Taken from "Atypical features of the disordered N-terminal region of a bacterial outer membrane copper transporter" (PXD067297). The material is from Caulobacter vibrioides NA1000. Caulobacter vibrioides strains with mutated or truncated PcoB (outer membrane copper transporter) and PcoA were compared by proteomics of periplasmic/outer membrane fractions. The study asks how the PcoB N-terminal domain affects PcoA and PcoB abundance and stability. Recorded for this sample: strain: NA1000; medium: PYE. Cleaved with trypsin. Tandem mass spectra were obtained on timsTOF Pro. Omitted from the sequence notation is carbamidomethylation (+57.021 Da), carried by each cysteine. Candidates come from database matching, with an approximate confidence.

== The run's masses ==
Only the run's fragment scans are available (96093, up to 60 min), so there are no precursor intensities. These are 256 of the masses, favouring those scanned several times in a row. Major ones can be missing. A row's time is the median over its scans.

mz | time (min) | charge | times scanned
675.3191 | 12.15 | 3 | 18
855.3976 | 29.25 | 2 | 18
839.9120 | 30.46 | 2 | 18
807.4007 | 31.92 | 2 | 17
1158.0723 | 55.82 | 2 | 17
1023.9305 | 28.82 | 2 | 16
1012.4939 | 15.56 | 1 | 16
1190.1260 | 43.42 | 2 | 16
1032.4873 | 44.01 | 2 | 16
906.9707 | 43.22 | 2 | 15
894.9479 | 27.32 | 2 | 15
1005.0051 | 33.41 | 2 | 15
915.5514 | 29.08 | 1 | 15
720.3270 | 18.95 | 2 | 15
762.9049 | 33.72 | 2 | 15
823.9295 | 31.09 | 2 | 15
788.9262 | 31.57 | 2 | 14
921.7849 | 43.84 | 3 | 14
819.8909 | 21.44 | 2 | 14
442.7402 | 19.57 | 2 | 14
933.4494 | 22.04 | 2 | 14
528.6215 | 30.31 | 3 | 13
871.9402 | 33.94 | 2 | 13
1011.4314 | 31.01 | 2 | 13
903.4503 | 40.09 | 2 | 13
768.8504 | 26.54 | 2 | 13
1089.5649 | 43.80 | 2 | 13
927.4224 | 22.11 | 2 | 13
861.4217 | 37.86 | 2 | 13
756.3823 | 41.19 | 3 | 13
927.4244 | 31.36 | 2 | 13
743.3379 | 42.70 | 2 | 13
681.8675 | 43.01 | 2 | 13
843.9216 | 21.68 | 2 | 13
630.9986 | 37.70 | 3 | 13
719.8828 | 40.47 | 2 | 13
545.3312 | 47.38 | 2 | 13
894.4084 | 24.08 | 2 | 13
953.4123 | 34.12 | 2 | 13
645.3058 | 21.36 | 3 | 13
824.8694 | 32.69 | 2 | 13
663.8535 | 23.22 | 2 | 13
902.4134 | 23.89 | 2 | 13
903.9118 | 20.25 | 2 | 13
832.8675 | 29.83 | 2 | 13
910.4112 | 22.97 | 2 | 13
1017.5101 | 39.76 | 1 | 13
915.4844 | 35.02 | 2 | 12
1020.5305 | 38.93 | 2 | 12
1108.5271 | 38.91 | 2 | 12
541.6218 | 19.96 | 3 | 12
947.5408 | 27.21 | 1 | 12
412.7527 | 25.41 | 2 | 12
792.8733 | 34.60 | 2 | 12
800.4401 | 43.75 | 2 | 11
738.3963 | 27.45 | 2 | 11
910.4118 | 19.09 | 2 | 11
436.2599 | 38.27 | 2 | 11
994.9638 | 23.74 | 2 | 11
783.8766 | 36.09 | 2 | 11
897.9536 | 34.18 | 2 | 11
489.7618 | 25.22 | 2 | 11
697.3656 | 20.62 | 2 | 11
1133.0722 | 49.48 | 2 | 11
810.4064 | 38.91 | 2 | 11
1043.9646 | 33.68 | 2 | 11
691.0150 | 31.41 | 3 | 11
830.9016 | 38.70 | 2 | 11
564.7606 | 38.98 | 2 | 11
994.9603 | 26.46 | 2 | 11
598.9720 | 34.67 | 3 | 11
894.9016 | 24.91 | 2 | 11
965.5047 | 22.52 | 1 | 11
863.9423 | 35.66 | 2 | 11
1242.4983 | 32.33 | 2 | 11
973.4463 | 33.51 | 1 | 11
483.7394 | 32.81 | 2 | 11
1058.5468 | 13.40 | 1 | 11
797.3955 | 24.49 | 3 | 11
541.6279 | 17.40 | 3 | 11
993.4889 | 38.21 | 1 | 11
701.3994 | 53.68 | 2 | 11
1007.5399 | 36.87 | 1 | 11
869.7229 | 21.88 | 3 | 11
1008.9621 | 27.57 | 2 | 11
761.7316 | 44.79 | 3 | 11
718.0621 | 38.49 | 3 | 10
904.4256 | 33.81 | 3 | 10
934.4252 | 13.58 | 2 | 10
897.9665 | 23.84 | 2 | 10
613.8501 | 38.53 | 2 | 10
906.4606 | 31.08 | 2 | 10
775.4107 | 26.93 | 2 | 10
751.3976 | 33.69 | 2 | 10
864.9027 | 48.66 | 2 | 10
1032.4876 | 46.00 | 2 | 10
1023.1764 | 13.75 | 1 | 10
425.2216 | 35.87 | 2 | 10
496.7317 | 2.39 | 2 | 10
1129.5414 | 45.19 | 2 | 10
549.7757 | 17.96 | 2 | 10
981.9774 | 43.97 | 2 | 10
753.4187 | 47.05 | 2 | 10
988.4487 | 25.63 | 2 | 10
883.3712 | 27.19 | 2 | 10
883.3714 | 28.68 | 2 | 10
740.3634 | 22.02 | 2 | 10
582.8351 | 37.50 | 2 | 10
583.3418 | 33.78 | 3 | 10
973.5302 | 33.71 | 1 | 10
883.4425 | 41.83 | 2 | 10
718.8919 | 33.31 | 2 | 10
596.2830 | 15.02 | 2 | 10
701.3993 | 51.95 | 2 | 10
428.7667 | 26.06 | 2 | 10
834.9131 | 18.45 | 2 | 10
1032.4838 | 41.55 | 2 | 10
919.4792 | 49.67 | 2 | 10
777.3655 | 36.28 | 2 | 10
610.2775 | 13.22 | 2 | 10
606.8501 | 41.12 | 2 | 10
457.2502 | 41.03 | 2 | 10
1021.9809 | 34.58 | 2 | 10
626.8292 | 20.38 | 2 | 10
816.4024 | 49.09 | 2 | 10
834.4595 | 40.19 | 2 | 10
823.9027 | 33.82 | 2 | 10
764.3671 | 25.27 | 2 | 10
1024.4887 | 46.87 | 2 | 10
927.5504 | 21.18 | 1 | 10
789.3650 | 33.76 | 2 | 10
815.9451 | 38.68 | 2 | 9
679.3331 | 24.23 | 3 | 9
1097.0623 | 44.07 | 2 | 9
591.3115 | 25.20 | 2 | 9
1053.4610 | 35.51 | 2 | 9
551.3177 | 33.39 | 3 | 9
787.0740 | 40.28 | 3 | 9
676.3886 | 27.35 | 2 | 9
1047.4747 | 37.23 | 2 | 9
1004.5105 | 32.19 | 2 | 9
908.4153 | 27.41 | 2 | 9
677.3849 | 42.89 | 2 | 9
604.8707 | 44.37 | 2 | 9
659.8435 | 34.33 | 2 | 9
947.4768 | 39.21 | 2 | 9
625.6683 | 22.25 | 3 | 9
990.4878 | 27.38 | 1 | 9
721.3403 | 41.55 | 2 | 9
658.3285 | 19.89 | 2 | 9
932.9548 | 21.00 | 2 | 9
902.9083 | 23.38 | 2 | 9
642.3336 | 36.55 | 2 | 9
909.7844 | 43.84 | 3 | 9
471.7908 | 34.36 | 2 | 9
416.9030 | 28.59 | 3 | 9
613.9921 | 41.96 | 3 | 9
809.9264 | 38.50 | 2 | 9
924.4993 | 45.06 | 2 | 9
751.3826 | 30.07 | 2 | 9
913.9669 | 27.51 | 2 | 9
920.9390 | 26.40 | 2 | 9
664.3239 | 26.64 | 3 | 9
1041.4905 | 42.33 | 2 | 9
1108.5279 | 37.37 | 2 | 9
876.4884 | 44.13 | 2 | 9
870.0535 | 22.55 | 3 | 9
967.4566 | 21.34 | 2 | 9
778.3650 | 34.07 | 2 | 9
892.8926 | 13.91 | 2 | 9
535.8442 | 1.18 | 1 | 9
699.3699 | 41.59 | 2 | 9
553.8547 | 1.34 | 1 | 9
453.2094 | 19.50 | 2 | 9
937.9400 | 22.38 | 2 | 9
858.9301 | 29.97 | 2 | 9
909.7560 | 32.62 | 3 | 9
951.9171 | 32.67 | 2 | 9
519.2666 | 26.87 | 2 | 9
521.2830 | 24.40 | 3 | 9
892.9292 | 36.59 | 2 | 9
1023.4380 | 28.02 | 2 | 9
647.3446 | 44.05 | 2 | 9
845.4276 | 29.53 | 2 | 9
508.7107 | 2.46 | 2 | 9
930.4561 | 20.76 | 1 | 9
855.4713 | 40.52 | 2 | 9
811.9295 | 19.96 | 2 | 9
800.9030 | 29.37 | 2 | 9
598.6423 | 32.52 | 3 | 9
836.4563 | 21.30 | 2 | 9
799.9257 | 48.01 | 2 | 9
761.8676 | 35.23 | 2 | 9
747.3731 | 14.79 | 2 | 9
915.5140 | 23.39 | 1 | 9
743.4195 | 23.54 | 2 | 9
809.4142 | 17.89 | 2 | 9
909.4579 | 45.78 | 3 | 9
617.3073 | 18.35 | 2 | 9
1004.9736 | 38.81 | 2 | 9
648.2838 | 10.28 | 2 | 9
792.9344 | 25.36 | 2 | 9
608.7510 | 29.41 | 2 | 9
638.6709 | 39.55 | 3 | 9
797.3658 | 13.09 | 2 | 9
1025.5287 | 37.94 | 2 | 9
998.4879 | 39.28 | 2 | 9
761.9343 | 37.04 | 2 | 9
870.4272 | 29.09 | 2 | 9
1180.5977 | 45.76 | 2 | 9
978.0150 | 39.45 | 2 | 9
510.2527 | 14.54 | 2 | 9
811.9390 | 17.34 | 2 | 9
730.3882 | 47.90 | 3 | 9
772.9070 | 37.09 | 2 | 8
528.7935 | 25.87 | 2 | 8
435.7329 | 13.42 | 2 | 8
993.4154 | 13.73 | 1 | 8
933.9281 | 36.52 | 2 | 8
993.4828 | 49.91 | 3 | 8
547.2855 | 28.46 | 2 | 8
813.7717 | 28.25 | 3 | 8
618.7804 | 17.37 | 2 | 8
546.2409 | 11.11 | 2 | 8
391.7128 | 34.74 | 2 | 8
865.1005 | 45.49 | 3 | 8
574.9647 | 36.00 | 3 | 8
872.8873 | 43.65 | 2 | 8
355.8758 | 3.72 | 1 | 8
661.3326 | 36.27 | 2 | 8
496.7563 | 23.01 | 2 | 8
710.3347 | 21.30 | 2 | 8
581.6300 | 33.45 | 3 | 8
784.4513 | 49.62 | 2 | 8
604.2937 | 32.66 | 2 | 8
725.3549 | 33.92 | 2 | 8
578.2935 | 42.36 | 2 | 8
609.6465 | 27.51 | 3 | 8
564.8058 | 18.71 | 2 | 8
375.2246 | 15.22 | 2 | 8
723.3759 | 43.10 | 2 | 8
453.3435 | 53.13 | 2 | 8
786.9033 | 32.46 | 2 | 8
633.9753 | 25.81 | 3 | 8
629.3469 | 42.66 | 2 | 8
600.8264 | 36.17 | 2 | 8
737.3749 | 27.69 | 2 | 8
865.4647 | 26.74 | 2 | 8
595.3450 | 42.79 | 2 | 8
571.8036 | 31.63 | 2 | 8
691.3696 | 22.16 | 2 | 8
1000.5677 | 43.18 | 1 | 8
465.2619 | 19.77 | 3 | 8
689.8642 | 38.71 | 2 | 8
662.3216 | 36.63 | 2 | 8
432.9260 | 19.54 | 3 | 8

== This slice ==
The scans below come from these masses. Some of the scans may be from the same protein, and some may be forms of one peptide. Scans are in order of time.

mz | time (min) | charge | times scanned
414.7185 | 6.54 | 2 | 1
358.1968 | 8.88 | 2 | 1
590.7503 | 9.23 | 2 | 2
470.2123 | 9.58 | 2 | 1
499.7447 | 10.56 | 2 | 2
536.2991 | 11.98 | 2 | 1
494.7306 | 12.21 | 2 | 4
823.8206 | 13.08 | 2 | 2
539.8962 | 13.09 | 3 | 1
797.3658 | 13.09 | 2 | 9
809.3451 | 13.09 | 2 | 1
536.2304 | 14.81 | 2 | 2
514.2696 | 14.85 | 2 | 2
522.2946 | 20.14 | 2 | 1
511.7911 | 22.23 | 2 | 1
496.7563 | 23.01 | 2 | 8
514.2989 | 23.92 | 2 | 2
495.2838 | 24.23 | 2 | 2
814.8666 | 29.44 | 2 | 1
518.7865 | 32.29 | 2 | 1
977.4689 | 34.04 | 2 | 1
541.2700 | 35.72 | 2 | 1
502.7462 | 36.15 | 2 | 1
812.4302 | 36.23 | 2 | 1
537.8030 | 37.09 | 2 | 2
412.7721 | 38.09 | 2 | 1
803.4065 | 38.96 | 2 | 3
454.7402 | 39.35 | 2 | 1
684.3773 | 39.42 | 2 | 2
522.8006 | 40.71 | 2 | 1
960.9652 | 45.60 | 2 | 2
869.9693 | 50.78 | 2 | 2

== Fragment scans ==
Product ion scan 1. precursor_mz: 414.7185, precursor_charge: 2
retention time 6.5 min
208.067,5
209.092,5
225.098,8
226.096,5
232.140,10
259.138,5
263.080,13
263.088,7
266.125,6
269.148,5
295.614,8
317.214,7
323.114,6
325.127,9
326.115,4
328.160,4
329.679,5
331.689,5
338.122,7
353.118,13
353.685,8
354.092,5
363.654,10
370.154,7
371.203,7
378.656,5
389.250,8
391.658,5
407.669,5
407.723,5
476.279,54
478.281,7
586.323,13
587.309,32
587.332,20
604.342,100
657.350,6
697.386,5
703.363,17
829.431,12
Best hit: SHQSLTR [secure]
From: Uncharacterized protein (CCNA_00551, A0A0H3C734)
Fragment annotation:
mz,ion
604.342,y5
476.279,y4
587.309,y5-NH3
586.323,y5-H2O
225.098,b2
389.250,y3
371.203,y6^2+
266.125,internal-HQ
259.138,y2-NH3

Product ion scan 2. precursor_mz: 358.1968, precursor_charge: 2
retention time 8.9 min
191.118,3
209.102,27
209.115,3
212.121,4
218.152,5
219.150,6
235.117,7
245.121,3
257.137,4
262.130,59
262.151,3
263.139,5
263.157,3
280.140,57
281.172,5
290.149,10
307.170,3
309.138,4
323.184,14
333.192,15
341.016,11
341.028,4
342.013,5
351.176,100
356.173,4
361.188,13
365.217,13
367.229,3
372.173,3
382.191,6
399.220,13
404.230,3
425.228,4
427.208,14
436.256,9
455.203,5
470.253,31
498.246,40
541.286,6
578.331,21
Best hit: HAAAFAK [secure]
From: 2OG-Fe(II) oxygenase-related protein (CCNA_02972, A0A0H3CBX2)
Fragment annotation:
mz,ion
351.176,b4
262.130,b3-H2O
280.140,b3
498.246,b5
470.253,a5
209.102,b2
578.331,y6
323.184,a4
361.188,internal-AAAF
365.217,y3
290.149,internal-AAF
436.256,y4
218.152,y2

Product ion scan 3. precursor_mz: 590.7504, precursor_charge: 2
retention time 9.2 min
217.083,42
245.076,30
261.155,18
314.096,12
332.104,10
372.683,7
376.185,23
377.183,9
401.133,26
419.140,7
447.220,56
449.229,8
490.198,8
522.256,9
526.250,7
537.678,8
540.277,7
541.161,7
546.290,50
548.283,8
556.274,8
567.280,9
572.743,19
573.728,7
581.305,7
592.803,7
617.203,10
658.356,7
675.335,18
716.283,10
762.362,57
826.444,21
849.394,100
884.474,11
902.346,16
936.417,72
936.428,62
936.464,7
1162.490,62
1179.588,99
Best hit: DESSSEVADNK [secure]
From: Sec-independent protein translocase protein TatA (tatA, B8GX57)
Fragment annotation:
mz,ion
849.394,y8
936.428,y9
762.362,y7
447.220,y4
546.290,y5
217.083,a2
245.076,b2
401.133,b4-H2O
376.185,y3
261.155,y2
675.335,y6
902.346,b9-H2O
314.096,b3-H2O
332.104,b3
716.283,b7-H2O
617.203,b6-H2O
372.683,y7-H2O^2+
419.140,b4

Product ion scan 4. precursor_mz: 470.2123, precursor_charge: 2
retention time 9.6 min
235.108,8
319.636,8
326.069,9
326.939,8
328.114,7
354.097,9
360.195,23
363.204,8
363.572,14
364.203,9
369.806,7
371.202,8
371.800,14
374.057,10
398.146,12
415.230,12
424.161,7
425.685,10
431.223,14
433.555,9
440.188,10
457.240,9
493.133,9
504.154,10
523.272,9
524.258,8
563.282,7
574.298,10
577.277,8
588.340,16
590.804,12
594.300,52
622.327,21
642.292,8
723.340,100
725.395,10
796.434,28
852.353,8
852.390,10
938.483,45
Best hit: SEEYANAR [secure]
From: Uncharacterized protein (CCNA_00551, A0A0H3C734)
Fragment annotation:
mz,ion
723.340,y6
594.300,y5
360.195,y3
852.390,y7
577.277,y5-NH3
328.114,b3-H2O

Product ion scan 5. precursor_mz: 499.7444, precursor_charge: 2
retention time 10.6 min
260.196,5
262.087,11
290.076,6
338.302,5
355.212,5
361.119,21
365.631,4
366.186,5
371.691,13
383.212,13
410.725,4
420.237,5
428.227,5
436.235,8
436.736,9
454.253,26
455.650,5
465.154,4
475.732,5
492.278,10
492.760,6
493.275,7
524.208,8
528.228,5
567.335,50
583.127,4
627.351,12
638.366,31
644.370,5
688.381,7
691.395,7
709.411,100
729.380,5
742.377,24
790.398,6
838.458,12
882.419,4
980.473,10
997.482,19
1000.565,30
Best hit: CEAALAHAR [secure]
From: GT1 family glyscosyl transferase (CCNA_01055, A0A0H3C5D1)
Fragment annotation:
mz,ion
709.411,y7
567.335,y5
638.366,y6
454.253,y4
361.119,b3
383.212,y3
838.458,y8
262.087,a2
290.076,b2
366.186,y3-NH3
355.212,y7^2+
410.725,y8-H2O^2+

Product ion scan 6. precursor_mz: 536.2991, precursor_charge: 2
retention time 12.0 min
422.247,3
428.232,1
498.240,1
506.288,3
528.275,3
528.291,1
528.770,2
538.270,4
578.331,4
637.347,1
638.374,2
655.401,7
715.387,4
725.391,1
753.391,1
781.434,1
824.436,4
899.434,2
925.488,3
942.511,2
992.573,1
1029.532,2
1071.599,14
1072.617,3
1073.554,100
Best hit: LDKHAAAFAK [probable]
From: 2OG-Fe(II) oxygenase-related protein (CCNA_02972, A0A0H3CBX2)
Fragment annotation:
mz,ion
1071.599,parent
715.387,y7
578.331,y6
422.247,y8^2+
925.488,b9

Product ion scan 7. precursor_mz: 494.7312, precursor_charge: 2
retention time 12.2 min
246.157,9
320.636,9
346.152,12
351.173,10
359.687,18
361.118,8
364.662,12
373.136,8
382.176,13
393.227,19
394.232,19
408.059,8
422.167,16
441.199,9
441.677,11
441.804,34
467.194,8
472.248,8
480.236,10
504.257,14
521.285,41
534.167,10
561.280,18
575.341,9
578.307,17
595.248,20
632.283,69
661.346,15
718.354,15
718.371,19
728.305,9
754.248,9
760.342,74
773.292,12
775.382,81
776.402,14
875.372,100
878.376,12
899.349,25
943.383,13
Best hit: IDGACEAPR [secure]
From: Protein-methionine-sulfoxide reductase catalytic subunit MsrP (msrP, Q9A4T2)
Fragment annotation:
mz,ion
875.372,y8
760.342,y7
632.283,y5
361.118,internal-ACE
472.248,y4

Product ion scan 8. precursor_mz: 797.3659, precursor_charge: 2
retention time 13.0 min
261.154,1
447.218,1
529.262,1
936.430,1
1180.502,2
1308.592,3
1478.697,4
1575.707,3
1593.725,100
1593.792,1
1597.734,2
Compared with scan 3, this peptide measures about 413.23 Da heavier. Recurring here: scan 3's y2, y4 and y9.
Best hit: DGLKDESSSEVADNK [probable]
From: Sec-independent protein translocase protein TatA (tatA, B8GX57)
Fragment annotation:
mz,ion
1593.725,parent
1478.697,y14
1308.592,y12
1180.502,y11
529.262,b5
936.430,y9
447.218,y4
261.154,y2

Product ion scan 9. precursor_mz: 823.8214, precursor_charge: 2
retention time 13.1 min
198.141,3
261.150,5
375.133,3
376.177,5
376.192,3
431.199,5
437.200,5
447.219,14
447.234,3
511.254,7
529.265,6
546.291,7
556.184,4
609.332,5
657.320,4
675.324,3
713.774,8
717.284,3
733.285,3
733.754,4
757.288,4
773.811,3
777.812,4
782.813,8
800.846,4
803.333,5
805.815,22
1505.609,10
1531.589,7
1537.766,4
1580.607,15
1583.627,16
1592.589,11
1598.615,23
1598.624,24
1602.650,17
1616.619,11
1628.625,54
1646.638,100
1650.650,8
Best hit: DGLKDESSSEVADNK, carrying an iron(III) ion in place of three protons (+52.911 Da) at an undetermined site [uncertain]
From: Sec-independent protein translocase protein TatA (tatA, B8GX57), if the peptide is right
Fragment annotation:
mz,ion
447.219,y4
1531.589,y14
546.291,y5
511.254,b5-H2O
529.265,b5
376.177,y3
261.150,y2
757.288,y14-H2O^2+
657.320,y6-H2O
675.324,y6

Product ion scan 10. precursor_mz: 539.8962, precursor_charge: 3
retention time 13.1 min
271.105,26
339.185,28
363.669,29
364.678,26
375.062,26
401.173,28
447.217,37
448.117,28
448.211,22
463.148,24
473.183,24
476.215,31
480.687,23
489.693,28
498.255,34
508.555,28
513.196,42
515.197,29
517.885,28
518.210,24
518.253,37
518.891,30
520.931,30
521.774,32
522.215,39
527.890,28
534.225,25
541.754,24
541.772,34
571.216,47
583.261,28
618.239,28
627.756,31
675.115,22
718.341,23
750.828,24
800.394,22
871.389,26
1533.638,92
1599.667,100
Best hit: DGLKDESSSEVADNK and an aluminium ion in place of three protons (+23.958 Da), position not fixed by the fragments [uncertain]
From: Sec-independent protein translocase protein TatA (tatA, B8GX57), if the peptide is right
Fragment annotation:
mz,ion
447.217,y4
534.225,parent-NH3^3+
480.687,y9^2+

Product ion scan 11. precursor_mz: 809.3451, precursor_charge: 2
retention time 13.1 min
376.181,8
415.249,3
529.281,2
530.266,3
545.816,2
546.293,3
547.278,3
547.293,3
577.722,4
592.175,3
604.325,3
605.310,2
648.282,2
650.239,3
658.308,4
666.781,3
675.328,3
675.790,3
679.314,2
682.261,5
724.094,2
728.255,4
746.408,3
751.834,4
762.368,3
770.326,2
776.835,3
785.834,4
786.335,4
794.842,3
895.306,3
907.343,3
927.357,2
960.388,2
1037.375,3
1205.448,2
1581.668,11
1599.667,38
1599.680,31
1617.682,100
Best hit: no peptide assigned

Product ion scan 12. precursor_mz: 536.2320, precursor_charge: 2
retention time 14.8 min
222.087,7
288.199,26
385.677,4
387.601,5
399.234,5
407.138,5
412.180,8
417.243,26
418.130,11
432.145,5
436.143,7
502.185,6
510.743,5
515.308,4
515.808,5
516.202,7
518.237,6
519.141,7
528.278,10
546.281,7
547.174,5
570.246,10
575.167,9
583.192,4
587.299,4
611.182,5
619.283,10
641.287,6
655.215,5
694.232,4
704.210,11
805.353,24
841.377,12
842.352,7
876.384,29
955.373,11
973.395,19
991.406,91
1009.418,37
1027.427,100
Best hit: TEAEAEELR and an aluminium ion in place of three protons (+23.958 Da), position not fixed by the fragments [probable]
From: Sec-independent protein translocase protein TatA (tatA, B8GX57)
Fragment annotation:
mz,ion
288.199,y2
417.243,y3
841.377,y7
570.246,y4
412.180,y7-H2O^2+
641.287,y5
399.234,y3-H2O
655.215,b6

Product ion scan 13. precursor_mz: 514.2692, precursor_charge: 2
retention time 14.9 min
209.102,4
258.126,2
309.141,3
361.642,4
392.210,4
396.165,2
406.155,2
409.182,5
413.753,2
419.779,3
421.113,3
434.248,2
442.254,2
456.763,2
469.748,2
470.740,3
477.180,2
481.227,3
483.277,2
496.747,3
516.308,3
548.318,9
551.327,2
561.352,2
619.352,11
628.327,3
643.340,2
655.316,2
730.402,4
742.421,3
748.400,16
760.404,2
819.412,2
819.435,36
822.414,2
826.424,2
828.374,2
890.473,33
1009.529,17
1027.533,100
Best hit: HAAEAPLYR [secure]
From: DUF2794 domain-containing protein (CCNA_03779, A0A0H3CCI8)
Fragment annotation:
mz,ion
1027.533,parent
819.435,y7
890.473,y8
748.400,y6
619.352,y5
548.318,y4
409.182,b4
209.102,b2

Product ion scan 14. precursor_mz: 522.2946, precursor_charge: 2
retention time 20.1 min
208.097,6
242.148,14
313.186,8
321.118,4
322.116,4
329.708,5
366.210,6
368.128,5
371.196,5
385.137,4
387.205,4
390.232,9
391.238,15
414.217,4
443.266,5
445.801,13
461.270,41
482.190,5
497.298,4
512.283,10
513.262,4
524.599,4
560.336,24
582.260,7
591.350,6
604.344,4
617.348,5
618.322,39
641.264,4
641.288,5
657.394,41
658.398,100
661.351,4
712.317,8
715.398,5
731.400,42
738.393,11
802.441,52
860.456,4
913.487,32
Best hit: LQAIAETAAR [probable]
From: FecR family protein (CCNA_02791, A0A0H3CBH1)
Fragment annotation:
mz,ion
802.441,y8
731.400,y7
618.322,y6
913.487,y9-NH3
242.148,b2
313.186,b3
366.210,y7^2+

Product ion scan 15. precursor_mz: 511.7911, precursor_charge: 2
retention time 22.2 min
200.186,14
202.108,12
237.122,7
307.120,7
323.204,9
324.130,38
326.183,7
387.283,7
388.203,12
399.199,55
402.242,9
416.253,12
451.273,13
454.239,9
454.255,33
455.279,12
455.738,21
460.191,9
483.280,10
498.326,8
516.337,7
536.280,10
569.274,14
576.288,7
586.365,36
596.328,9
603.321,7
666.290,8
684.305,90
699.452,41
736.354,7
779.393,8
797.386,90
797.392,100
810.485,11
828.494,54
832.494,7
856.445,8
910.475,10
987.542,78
Best hit: GHELAQVLR [secure]
From: DUF2794 domain-containing protein (CCNA_03779, A0A0H3CCI8)
Fragment annotation:
mz,ion
828.494,y7
699.452,y6
324.130,b3
586.365,y5
810.485,y7-H2O
483.280,y8^2+
Further peaks fit a co-eluting peptide: LLLDDAHAR [z=2] - y4 454.255, y6 684.305, y7 797.392, y8 910.475

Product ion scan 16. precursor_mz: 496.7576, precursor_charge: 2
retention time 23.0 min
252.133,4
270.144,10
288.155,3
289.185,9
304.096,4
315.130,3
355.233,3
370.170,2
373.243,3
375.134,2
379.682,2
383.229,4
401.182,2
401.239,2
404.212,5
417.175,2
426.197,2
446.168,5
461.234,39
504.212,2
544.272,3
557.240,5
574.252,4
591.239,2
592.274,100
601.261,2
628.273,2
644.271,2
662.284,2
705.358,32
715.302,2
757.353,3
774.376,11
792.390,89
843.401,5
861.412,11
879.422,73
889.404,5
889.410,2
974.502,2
Best hit: LSSIMGDAAK [secure]
From: Sec-independent protein translocase protein TatA (tatA, B8GX57)
Fragment annotation:
mz,ion
592.274,y6
792.390,y8
879.422,y9
461.234,y5
705.358,y7
861.412,y9-H2O
774.376,y8-H2O
270.144,b3-H2O
289.185,y3
404.212,y4
304.096,internal-MGD
383.229,b4-H2O
373.243,a4
757.353,b8-H2O
315.130,internal-GDAA
288.155,b3
375.134,internal-MGDA
401.239,b4

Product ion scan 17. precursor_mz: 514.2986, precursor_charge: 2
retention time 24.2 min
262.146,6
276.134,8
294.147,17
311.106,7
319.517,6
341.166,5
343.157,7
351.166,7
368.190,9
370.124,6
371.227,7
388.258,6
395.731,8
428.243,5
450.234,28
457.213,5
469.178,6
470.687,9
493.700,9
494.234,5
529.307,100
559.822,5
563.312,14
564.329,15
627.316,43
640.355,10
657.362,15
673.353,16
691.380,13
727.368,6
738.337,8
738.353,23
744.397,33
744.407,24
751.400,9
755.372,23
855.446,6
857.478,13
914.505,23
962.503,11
Best hit: LGLSQPAVSR [secure]
From: LysR-family transcriptional regulator (CCNA_02227, A0A0H3CBI5)
Fragment annotation:
mz,ion
529.307,y5
744.397,y7
914.505,y9
657.362,y6
857.478,y8
371.227,b4
262.146,y2
727.368,y7-NH3

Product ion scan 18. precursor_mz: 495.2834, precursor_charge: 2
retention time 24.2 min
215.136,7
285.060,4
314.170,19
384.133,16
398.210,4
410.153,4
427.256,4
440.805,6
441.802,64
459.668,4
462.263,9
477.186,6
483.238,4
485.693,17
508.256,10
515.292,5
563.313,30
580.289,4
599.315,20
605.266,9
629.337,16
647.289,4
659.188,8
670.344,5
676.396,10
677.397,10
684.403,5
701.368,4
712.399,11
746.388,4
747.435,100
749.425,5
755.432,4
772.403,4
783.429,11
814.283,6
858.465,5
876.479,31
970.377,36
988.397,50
Best hit: IEALTTSVR [secure]
From: FecR family protein (CCNA_02791, A0A0H3CBH1)
Fragment annotation:
mz,ion
747.435,y7
876.479,y8
563.313,y5
314.170,b3
676.396,y6
462.263,y4
215.136,a2
858.465,y8-H2O
427.256,b4

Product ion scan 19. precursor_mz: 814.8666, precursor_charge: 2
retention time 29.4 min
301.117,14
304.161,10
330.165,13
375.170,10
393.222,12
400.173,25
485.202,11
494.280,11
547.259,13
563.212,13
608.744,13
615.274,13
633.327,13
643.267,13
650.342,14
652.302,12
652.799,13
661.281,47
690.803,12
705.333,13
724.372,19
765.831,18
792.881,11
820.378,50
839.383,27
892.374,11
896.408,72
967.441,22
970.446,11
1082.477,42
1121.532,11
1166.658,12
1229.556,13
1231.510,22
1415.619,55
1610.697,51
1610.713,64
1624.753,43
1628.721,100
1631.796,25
Best hit: VNGEFDAGDTETFAR [secure]
From: FecR family protein (CCNA_02791, A0A0H3CBH1)
Fragment annotation:
mz,ion
1628.721,parent
896.408,y8
1415.619,y13
1082.477,y10
839.383,y7
967.441,y9
724.372,y6
301.117,internal-NGE
547.259,b5
1229.556,y11
615.274,y11^2+
393.222,y3
494.280,y4

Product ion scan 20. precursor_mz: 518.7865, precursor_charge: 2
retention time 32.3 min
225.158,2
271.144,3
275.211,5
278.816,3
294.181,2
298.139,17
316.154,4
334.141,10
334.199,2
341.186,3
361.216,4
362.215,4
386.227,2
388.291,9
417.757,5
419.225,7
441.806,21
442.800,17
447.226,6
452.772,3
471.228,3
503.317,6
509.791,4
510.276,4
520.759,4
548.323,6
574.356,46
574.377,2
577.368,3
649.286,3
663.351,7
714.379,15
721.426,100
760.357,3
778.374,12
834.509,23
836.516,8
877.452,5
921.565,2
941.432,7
Best hit: DSLFADLKK [secure]
From: 2OG-Fe(II) oxygenase-related protein (CCNA_02972, A0A0H3CBX2)
Fragment annotation:
mz,ion
721.426,y6
574.356,y5
834.509,y7
298.139,b3-H2O
334.141,internal-FAD
388.291,y3
503.317,y4
447.226,internal-LFAD
417.757,y7^2+
275.211,y2
509.791,parent-H2O^2+
510.276,parent-NH3^2+
316.154,b3
361.216,y6^2+
649.286,b6

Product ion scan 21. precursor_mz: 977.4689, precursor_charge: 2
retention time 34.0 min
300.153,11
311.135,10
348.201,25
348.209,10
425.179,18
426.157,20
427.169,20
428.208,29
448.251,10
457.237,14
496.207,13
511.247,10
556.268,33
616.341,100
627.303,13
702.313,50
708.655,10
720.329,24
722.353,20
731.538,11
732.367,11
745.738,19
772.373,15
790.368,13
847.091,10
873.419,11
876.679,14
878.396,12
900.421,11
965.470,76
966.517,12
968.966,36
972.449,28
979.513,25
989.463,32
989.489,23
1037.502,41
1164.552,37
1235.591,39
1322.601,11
Best hit: QAQDLYAQASFDPATATR [probable]
From: LysR-family transcriptional regulator (CCNA_02227, A0A0H3CBI5)
Fragment annotation:
mz,ion
616.341,y6
965.470,y9
702.313,b6-NH3
1235.591,y12
1164.552,y11
968.966,parent-NH3^2+
556.268,b5
989.463,b9
428.208,internal-AQDL
972.449,b9-NH3
426.157,b4-NH3
425.179,b4-H2O
772.373,b7-H2O
790.368,b7
900.421,b8-H2O
311.135,b3-NH3
448.251,y4

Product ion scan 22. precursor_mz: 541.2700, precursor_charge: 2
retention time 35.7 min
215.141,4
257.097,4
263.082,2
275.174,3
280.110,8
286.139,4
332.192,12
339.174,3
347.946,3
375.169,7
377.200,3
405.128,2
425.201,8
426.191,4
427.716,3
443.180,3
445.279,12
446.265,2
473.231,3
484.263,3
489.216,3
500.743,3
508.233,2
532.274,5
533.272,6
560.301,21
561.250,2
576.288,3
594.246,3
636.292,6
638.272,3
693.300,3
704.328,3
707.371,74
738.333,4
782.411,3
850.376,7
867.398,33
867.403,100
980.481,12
Best hit: TLCFDLGAGK [secure]
From: 2OG-Fe(II) oxygenase-related protein (CCNA_02972, A0A0H3CBX2)
Fragment annotation:
mz,ion
867.403,y8
707.371,y7
560.301,y6
332.192,y4
445.279,y5
980.481,y9
425.201,y8-H2O^2+
850.376,y8-NH3
375.169,b3
532.274,parent-H2O^2+
215.141,b2
286.139,internal-DLG
275.174,y3

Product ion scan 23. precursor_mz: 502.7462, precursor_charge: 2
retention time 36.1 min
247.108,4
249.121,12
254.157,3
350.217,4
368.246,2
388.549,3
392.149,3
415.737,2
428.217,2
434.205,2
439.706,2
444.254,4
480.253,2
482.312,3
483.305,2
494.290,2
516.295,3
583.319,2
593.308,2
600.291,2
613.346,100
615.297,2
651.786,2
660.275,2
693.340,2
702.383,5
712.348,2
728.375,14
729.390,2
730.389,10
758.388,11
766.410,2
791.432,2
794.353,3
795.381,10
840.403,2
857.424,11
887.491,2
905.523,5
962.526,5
Best hit: FEDPRLPM [secure]
From: 2OG-Fe(II) oxygenase-related protein (CCNA_02972, A0A0H3CBX2)
Fragment annotation:
mz,ion
613.346,y5
728.375,y6
249.121,a2
857.424,y7
758.388,b6
730.389,a6
247.108,y2
392.149,b3
516.295,y4
840.403,y7-NH3
428.217,b7^2+

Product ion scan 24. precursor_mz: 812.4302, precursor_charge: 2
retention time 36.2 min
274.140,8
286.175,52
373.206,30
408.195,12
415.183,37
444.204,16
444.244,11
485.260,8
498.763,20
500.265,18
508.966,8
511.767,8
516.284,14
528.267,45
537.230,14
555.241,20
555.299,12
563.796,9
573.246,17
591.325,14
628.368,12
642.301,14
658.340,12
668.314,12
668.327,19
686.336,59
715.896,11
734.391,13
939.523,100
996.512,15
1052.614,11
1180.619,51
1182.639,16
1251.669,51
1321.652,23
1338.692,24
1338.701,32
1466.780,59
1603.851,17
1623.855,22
Best hit: TVARPDGGIELAASPAV [probable]
From: FecR family protein (CCNA_02791, A0A0H3CBH1)
Fragment annotation:
mz,ion
286.175,y3
1251.669,b13
1180.619,b12
1338.701,b14
373.206,y4
498.763,b10^2+
996.512,b10
555.299,b11^2+
628.368,y7
444.244,y5

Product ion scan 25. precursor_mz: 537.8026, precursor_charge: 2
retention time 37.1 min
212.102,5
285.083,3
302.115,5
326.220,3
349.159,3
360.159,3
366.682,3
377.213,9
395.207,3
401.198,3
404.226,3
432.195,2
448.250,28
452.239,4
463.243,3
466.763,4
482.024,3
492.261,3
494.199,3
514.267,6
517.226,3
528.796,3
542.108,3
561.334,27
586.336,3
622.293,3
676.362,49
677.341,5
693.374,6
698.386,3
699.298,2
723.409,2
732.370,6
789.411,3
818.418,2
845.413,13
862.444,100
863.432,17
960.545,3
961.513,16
Best hit: IVWDIATTR [secure]
From: DUF86 domain-containing protein (CCNA_03175, A0A0H3CBM2)
Fragment annotation:
mz,ion
862.444,y7
676.362,y6
448.250,y4
561.334,y5
961.513,y8
845.413,y7-NH3
377.213,y3
514.267,b4
302.115,internal-WD
528.796,parent-H2O^2+
698.386,b6

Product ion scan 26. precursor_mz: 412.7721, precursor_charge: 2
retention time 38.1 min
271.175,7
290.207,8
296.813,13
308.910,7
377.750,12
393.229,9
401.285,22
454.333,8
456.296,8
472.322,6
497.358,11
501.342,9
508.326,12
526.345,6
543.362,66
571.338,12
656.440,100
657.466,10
Best hit: APLAALLR [secure]
From: LysR-family transcriptional regulator (CCNA_02227, A0A0H3CBI5)
Fragment annotation:
mz,ion
656.440,y6
543.362,y5
401.285,y3
271.175,y2-NH3
472.322,y4
526.345,y5-NH3

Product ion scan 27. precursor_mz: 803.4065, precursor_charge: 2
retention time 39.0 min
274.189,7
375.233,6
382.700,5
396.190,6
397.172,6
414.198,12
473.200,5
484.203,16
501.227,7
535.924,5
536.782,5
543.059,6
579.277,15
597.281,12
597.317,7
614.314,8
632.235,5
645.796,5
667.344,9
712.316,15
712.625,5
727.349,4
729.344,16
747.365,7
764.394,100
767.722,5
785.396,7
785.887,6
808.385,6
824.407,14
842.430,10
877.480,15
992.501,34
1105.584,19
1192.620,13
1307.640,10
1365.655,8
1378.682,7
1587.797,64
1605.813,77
Best hit: QVADSLDLPYETVR [secure]
From: Uncharacterized protein (CCNA_00551, A0A0H3C734)
Fragment annotation:
mz,ion
764.394,y6
1605.813,parent
992.501,y8
1105.584,y9
729.344,b7
484.203,b5-NH3
877.480,y7
712.316,b7-NH3
824.407,b8-H2O
1192.620,y10
414.198,b4
597.281,b6-NH3
842.430,b8
1307.640,y11
667.344,y5
614.314,b6
1378.682,y12
747.365,y6-NH3
274.189,y2
501.227,b5
375.233,y3
397.172,b4-NH3
396.190,b4-H2O

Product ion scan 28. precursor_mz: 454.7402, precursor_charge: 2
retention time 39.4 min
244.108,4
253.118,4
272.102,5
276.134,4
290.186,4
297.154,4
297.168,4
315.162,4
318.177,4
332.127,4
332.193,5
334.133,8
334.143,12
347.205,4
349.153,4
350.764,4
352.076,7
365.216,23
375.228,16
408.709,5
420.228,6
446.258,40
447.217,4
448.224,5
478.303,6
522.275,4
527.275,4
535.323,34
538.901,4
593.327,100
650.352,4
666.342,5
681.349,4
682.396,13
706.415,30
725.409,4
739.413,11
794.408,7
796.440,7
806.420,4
Against scan 20, this peptide measures about 128.09 Da lighter. Moved by the same mass, divided by the ion's charge: that scan's y4 to 375.228 (y3 here), y5 to 446.258 (y4 here), y6 to 593.327 (y5 here), y6^2+ to 297.168 (y5^2+ here), y7 to 706.415 (y6 here).
Best hit: DSLFADLK [secure]
From: 2OG-Fe(II) oxygenase-related protein (CCNA_02972, A0A0H3CBX2)
Fragment annotation:
mz,ion
593.327,y5
446.258,y4
706.415,y6
375.228,y3
297.168,y5^2+

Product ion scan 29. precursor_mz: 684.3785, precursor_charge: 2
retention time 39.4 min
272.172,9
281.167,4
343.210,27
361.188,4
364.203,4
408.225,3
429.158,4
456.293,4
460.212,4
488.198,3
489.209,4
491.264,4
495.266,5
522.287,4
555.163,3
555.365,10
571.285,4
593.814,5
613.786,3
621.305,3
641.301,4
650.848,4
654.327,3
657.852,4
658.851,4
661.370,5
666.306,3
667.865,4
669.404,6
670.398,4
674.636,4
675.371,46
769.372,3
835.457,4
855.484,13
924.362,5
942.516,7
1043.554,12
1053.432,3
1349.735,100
Best hit: QPVTSWNVLAPR [secure]
From: Protein-methionine-sulfoxide reductase catalytic subunit MsrP (msrP, Q9A4T2)
Fragment annotation:
mz,ion
675.371,parent-H2O^2+
343.210,y3
855.484,y7
1043.554,y9
555.365,y5
272.172,y2
942.516,y8
669.404,y6
522.287,y9^2+
456.293,y4
489.209,internal-TSWN
571.285,internal-PVTSW
408.225,b4-H2O

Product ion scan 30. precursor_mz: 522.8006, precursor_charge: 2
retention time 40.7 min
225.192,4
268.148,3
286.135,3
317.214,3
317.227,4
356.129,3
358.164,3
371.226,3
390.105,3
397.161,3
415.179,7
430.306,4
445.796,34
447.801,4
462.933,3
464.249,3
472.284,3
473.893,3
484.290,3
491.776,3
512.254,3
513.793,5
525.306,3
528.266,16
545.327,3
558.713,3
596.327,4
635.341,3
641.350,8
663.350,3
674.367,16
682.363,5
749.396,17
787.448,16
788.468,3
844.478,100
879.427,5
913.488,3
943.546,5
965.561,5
Best hit: TVGIEDLIGK [secure]
From: Protein-methionine-sulfoxide reductase catalytic subunit MsrP (msrP, Q9A4T2)
Fragment annotation:
mz,ion
844.478,y8
674.367,y6
787.448,y7
415.179,internal-GIED
943.546,y9
513.793,parent-H2O^2+
430.306,y4
371.226,b4
545.327,y5
317.214,y3
472.284,y9^2+

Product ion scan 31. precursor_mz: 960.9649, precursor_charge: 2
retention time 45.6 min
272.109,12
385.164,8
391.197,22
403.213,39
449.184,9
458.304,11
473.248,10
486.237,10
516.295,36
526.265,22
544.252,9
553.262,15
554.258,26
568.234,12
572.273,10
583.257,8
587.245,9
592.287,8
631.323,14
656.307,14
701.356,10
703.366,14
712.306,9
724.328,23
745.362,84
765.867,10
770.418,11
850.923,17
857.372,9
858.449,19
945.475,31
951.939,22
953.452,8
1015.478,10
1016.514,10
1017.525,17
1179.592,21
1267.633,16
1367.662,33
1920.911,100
Best hit: GYLGYTSYASLNDLPMR [secure]
From: 2OG-Fe(II) oxygenase-related protein (CCNA_02972, A0A0H3CBX2)
Fragment annotation:
mz,ion
1920.911,parent
745.362,y6
403.213,y3
516.295,y4
1367.662,y12
945.475,y8
554.258,b5
724.328,b7-H2O
951.939,parent-H2O^2+
391.197,b4
526.265,a5
1179.592,y10
858.449,y7
850.923,y15^2+
631.323,y5
473.248,y8^2+
1016.514,y9
765.867,y13^2+

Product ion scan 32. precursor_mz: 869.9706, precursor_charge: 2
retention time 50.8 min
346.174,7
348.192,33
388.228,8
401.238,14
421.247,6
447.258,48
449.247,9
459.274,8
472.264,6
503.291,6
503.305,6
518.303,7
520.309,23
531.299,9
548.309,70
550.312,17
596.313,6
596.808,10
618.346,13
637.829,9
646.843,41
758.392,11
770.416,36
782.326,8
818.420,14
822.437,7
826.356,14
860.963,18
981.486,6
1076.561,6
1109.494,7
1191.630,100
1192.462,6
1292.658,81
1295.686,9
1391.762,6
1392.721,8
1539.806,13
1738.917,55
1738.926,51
Best hit: SLFVTPLYEATLAGEK [probable]
From: 2OG-Fe(II) oxygenase-related protein (CCNA_02972, A0A0H3CBX2)
Fragment annotation:
mz,ion
1191.630,y11
1292.658,y12
548.309,b5
1738.926,parent
447.258,b4
646.843,y12^2+
348.192,b3
520.309,a5
860.963,parent-H2O^2+
818.420,y8
618.346,y6
637.829,y12-H2O^2+
596.313,y11^2+
1391.762,y13
981.486,y9
1076.561,y10-H2O

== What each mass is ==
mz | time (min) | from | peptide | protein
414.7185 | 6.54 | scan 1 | SHQSLTR | Uncharacterized protein (A0A0H3C734)
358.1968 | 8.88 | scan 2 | HAAAFAK | 2OG-Fe(II) oxygenase-related protein (A0A0H3CBX2)
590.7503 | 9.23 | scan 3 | DESSSEVADNK | tatA
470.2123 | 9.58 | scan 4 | SEEYANAR | Uncharacterized protein (A0A0H3C734)
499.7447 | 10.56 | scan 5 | CEAALAHAR | GT1 family glyscosyl transferase (A0A0H3C5D1)
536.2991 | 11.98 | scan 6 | LDKHAAAFAK | 2OG-Fe(II) oxygenase-related protein (A0A0H3CBX2)
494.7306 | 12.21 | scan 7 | IDGACEAPR | msrP
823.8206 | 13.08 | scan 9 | DGLKDESSSEVADNK, carrying an iron(III) ion in place of three protons (+52.911 Da) at an undetermined site (only a guess) | tatA, if the peptide is right
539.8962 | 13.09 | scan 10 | DGLKDESSSEVADNK plus an aluminium ion in place of three protons (+23.958 Da), site not determined (only a guess) | tatA, if the peptide is right
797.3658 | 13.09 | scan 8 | DGLKDESSSEVADNK | tatA
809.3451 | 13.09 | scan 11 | unlabelled | -
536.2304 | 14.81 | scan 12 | TEAEAEELR, carrying an aluminium ion in place of three protons (+23.958 Da) at an undetermined site | tatA
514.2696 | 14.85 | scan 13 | HAAEAPLYR | DUF2794 domain-containing protein (A0A0H3CCI8)
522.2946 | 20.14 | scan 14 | LQAIAETAAR | FecR family protein (A0A0H3CBH1)
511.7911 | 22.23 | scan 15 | GHELAQVLR | DUF2794 domain-containing protein (A0A0H3CCI8)
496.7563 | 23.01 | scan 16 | LSSIMGDAAK | tatA
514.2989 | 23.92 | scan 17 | LGLSQPAVSR | LysR-family transcriptional regulator (A0A0H3CBI5)
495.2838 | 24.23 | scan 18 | IEALTTSVR | FecR family protein (A0A0H3CBH1)
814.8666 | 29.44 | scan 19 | VNGEFDAGDTETFAR | FecR family protein (A0A0H3CBH1)
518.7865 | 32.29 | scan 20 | DSLFADLKK | 2OG-Fe(II) oxygenase-related protein (A0A0H3CBX2)
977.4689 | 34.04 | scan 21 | QAQDLYAQASFDPATATR | LysR-family transcriptional regulator (A0A0H3CBI5)
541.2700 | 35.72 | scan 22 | TLCFDLGAGK | 2OG-Fe(II) oxygenase-related protein (A0A0H3CBX2)
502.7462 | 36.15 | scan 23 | FEDPRLPM | 2OG-Fe(II) oxygenase-related protein (A0A0H3CBX2)
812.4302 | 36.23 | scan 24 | TVARPDGGIELAASPAV | FecR family protein (A0A0H3CBH1)
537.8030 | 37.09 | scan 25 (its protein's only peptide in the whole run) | IVWDIATTR | DUF86 domain-containing protein (A0A0H3CBM2) (rests on one peptide)
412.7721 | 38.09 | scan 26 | APLAALLR | LysR-family transcriptional regulator (A0A0H3CBI5)
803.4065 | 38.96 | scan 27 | QVADSLDLPYETVR | Uncharacterized protein (A0A0H3C734)
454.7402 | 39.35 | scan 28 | DSLFADLK | 2OG-Fe(II) oxygenase-related protein (A0A0H3CBX2)
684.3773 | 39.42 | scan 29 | QPVTSWNVLAPR | msrP
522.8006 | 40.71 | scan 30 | TVGIEDLIGK | msrP
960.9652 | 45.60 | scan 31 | GYLGYTSYASLNDLPMR | 2OG-Fe(II) oxygenase-related protein (A0A0H3CBX2)
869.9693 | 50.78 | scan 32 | SLFVTPLYEATLAGEK | 2OG-Fe(II) oxygenase-related protein (A0A0H3CBX2)

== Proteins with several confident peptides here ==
- Scans 1, 4 and 27: 3 peptides of Uncharacterized protein (CCNA_00551, A0A0H3C734). These scans cover residues 2-9, 75-88 and 127-133 of its 146 residues.
- Scans 2, 6, 20, 22, 23, 28, 31 and 32: 8 peptides of 2OG-Fe(II) oxygenase-related protein (CCNA_02972, A0A0H3CBX2). These scans cover residues 5-20, 51-76, 78-97 and 141-148 of its 206 residues.
- Scans 3, 8, 12 and 16: 4 peptides of Sec-independent protein translocase protein TatA (tatA, B8GX57). These scans cover residues 26-35, 42-56 and 64-72 of its 74 residues. Scans 9 and 10 may belong here too.
- Scans 7, 29 and 30: 3 peptides of Protein-methionine-sulfoxide reductase catalytic subunit MsrP (msrP, Q9A4T2). These scans cover residues 97-115 and 239-250 of its 306 residues.
- Scans 13 and 15: 2 peptides of DUF2794 domain-containing protein (CCNA_03779, A0A0H3CCI8). These scans cover residues 56-64 and 91-99 of its 110 residues.
- Scans 14, 18, 19 and 24: 4 peptides of FecR family protein (CCNA_02791, A0A0H3CBH1). These scans cover residues 66-74, 82-91, 317-331 and 341-357 of its 357 residues.
- Scans 17, 21 and 26: 3 peptides of LysR-family transcriptional regulator (CCNA_02227, A0A0H3CBI5). These scans cover residues 33-42 and 74-99 of its 290 residues.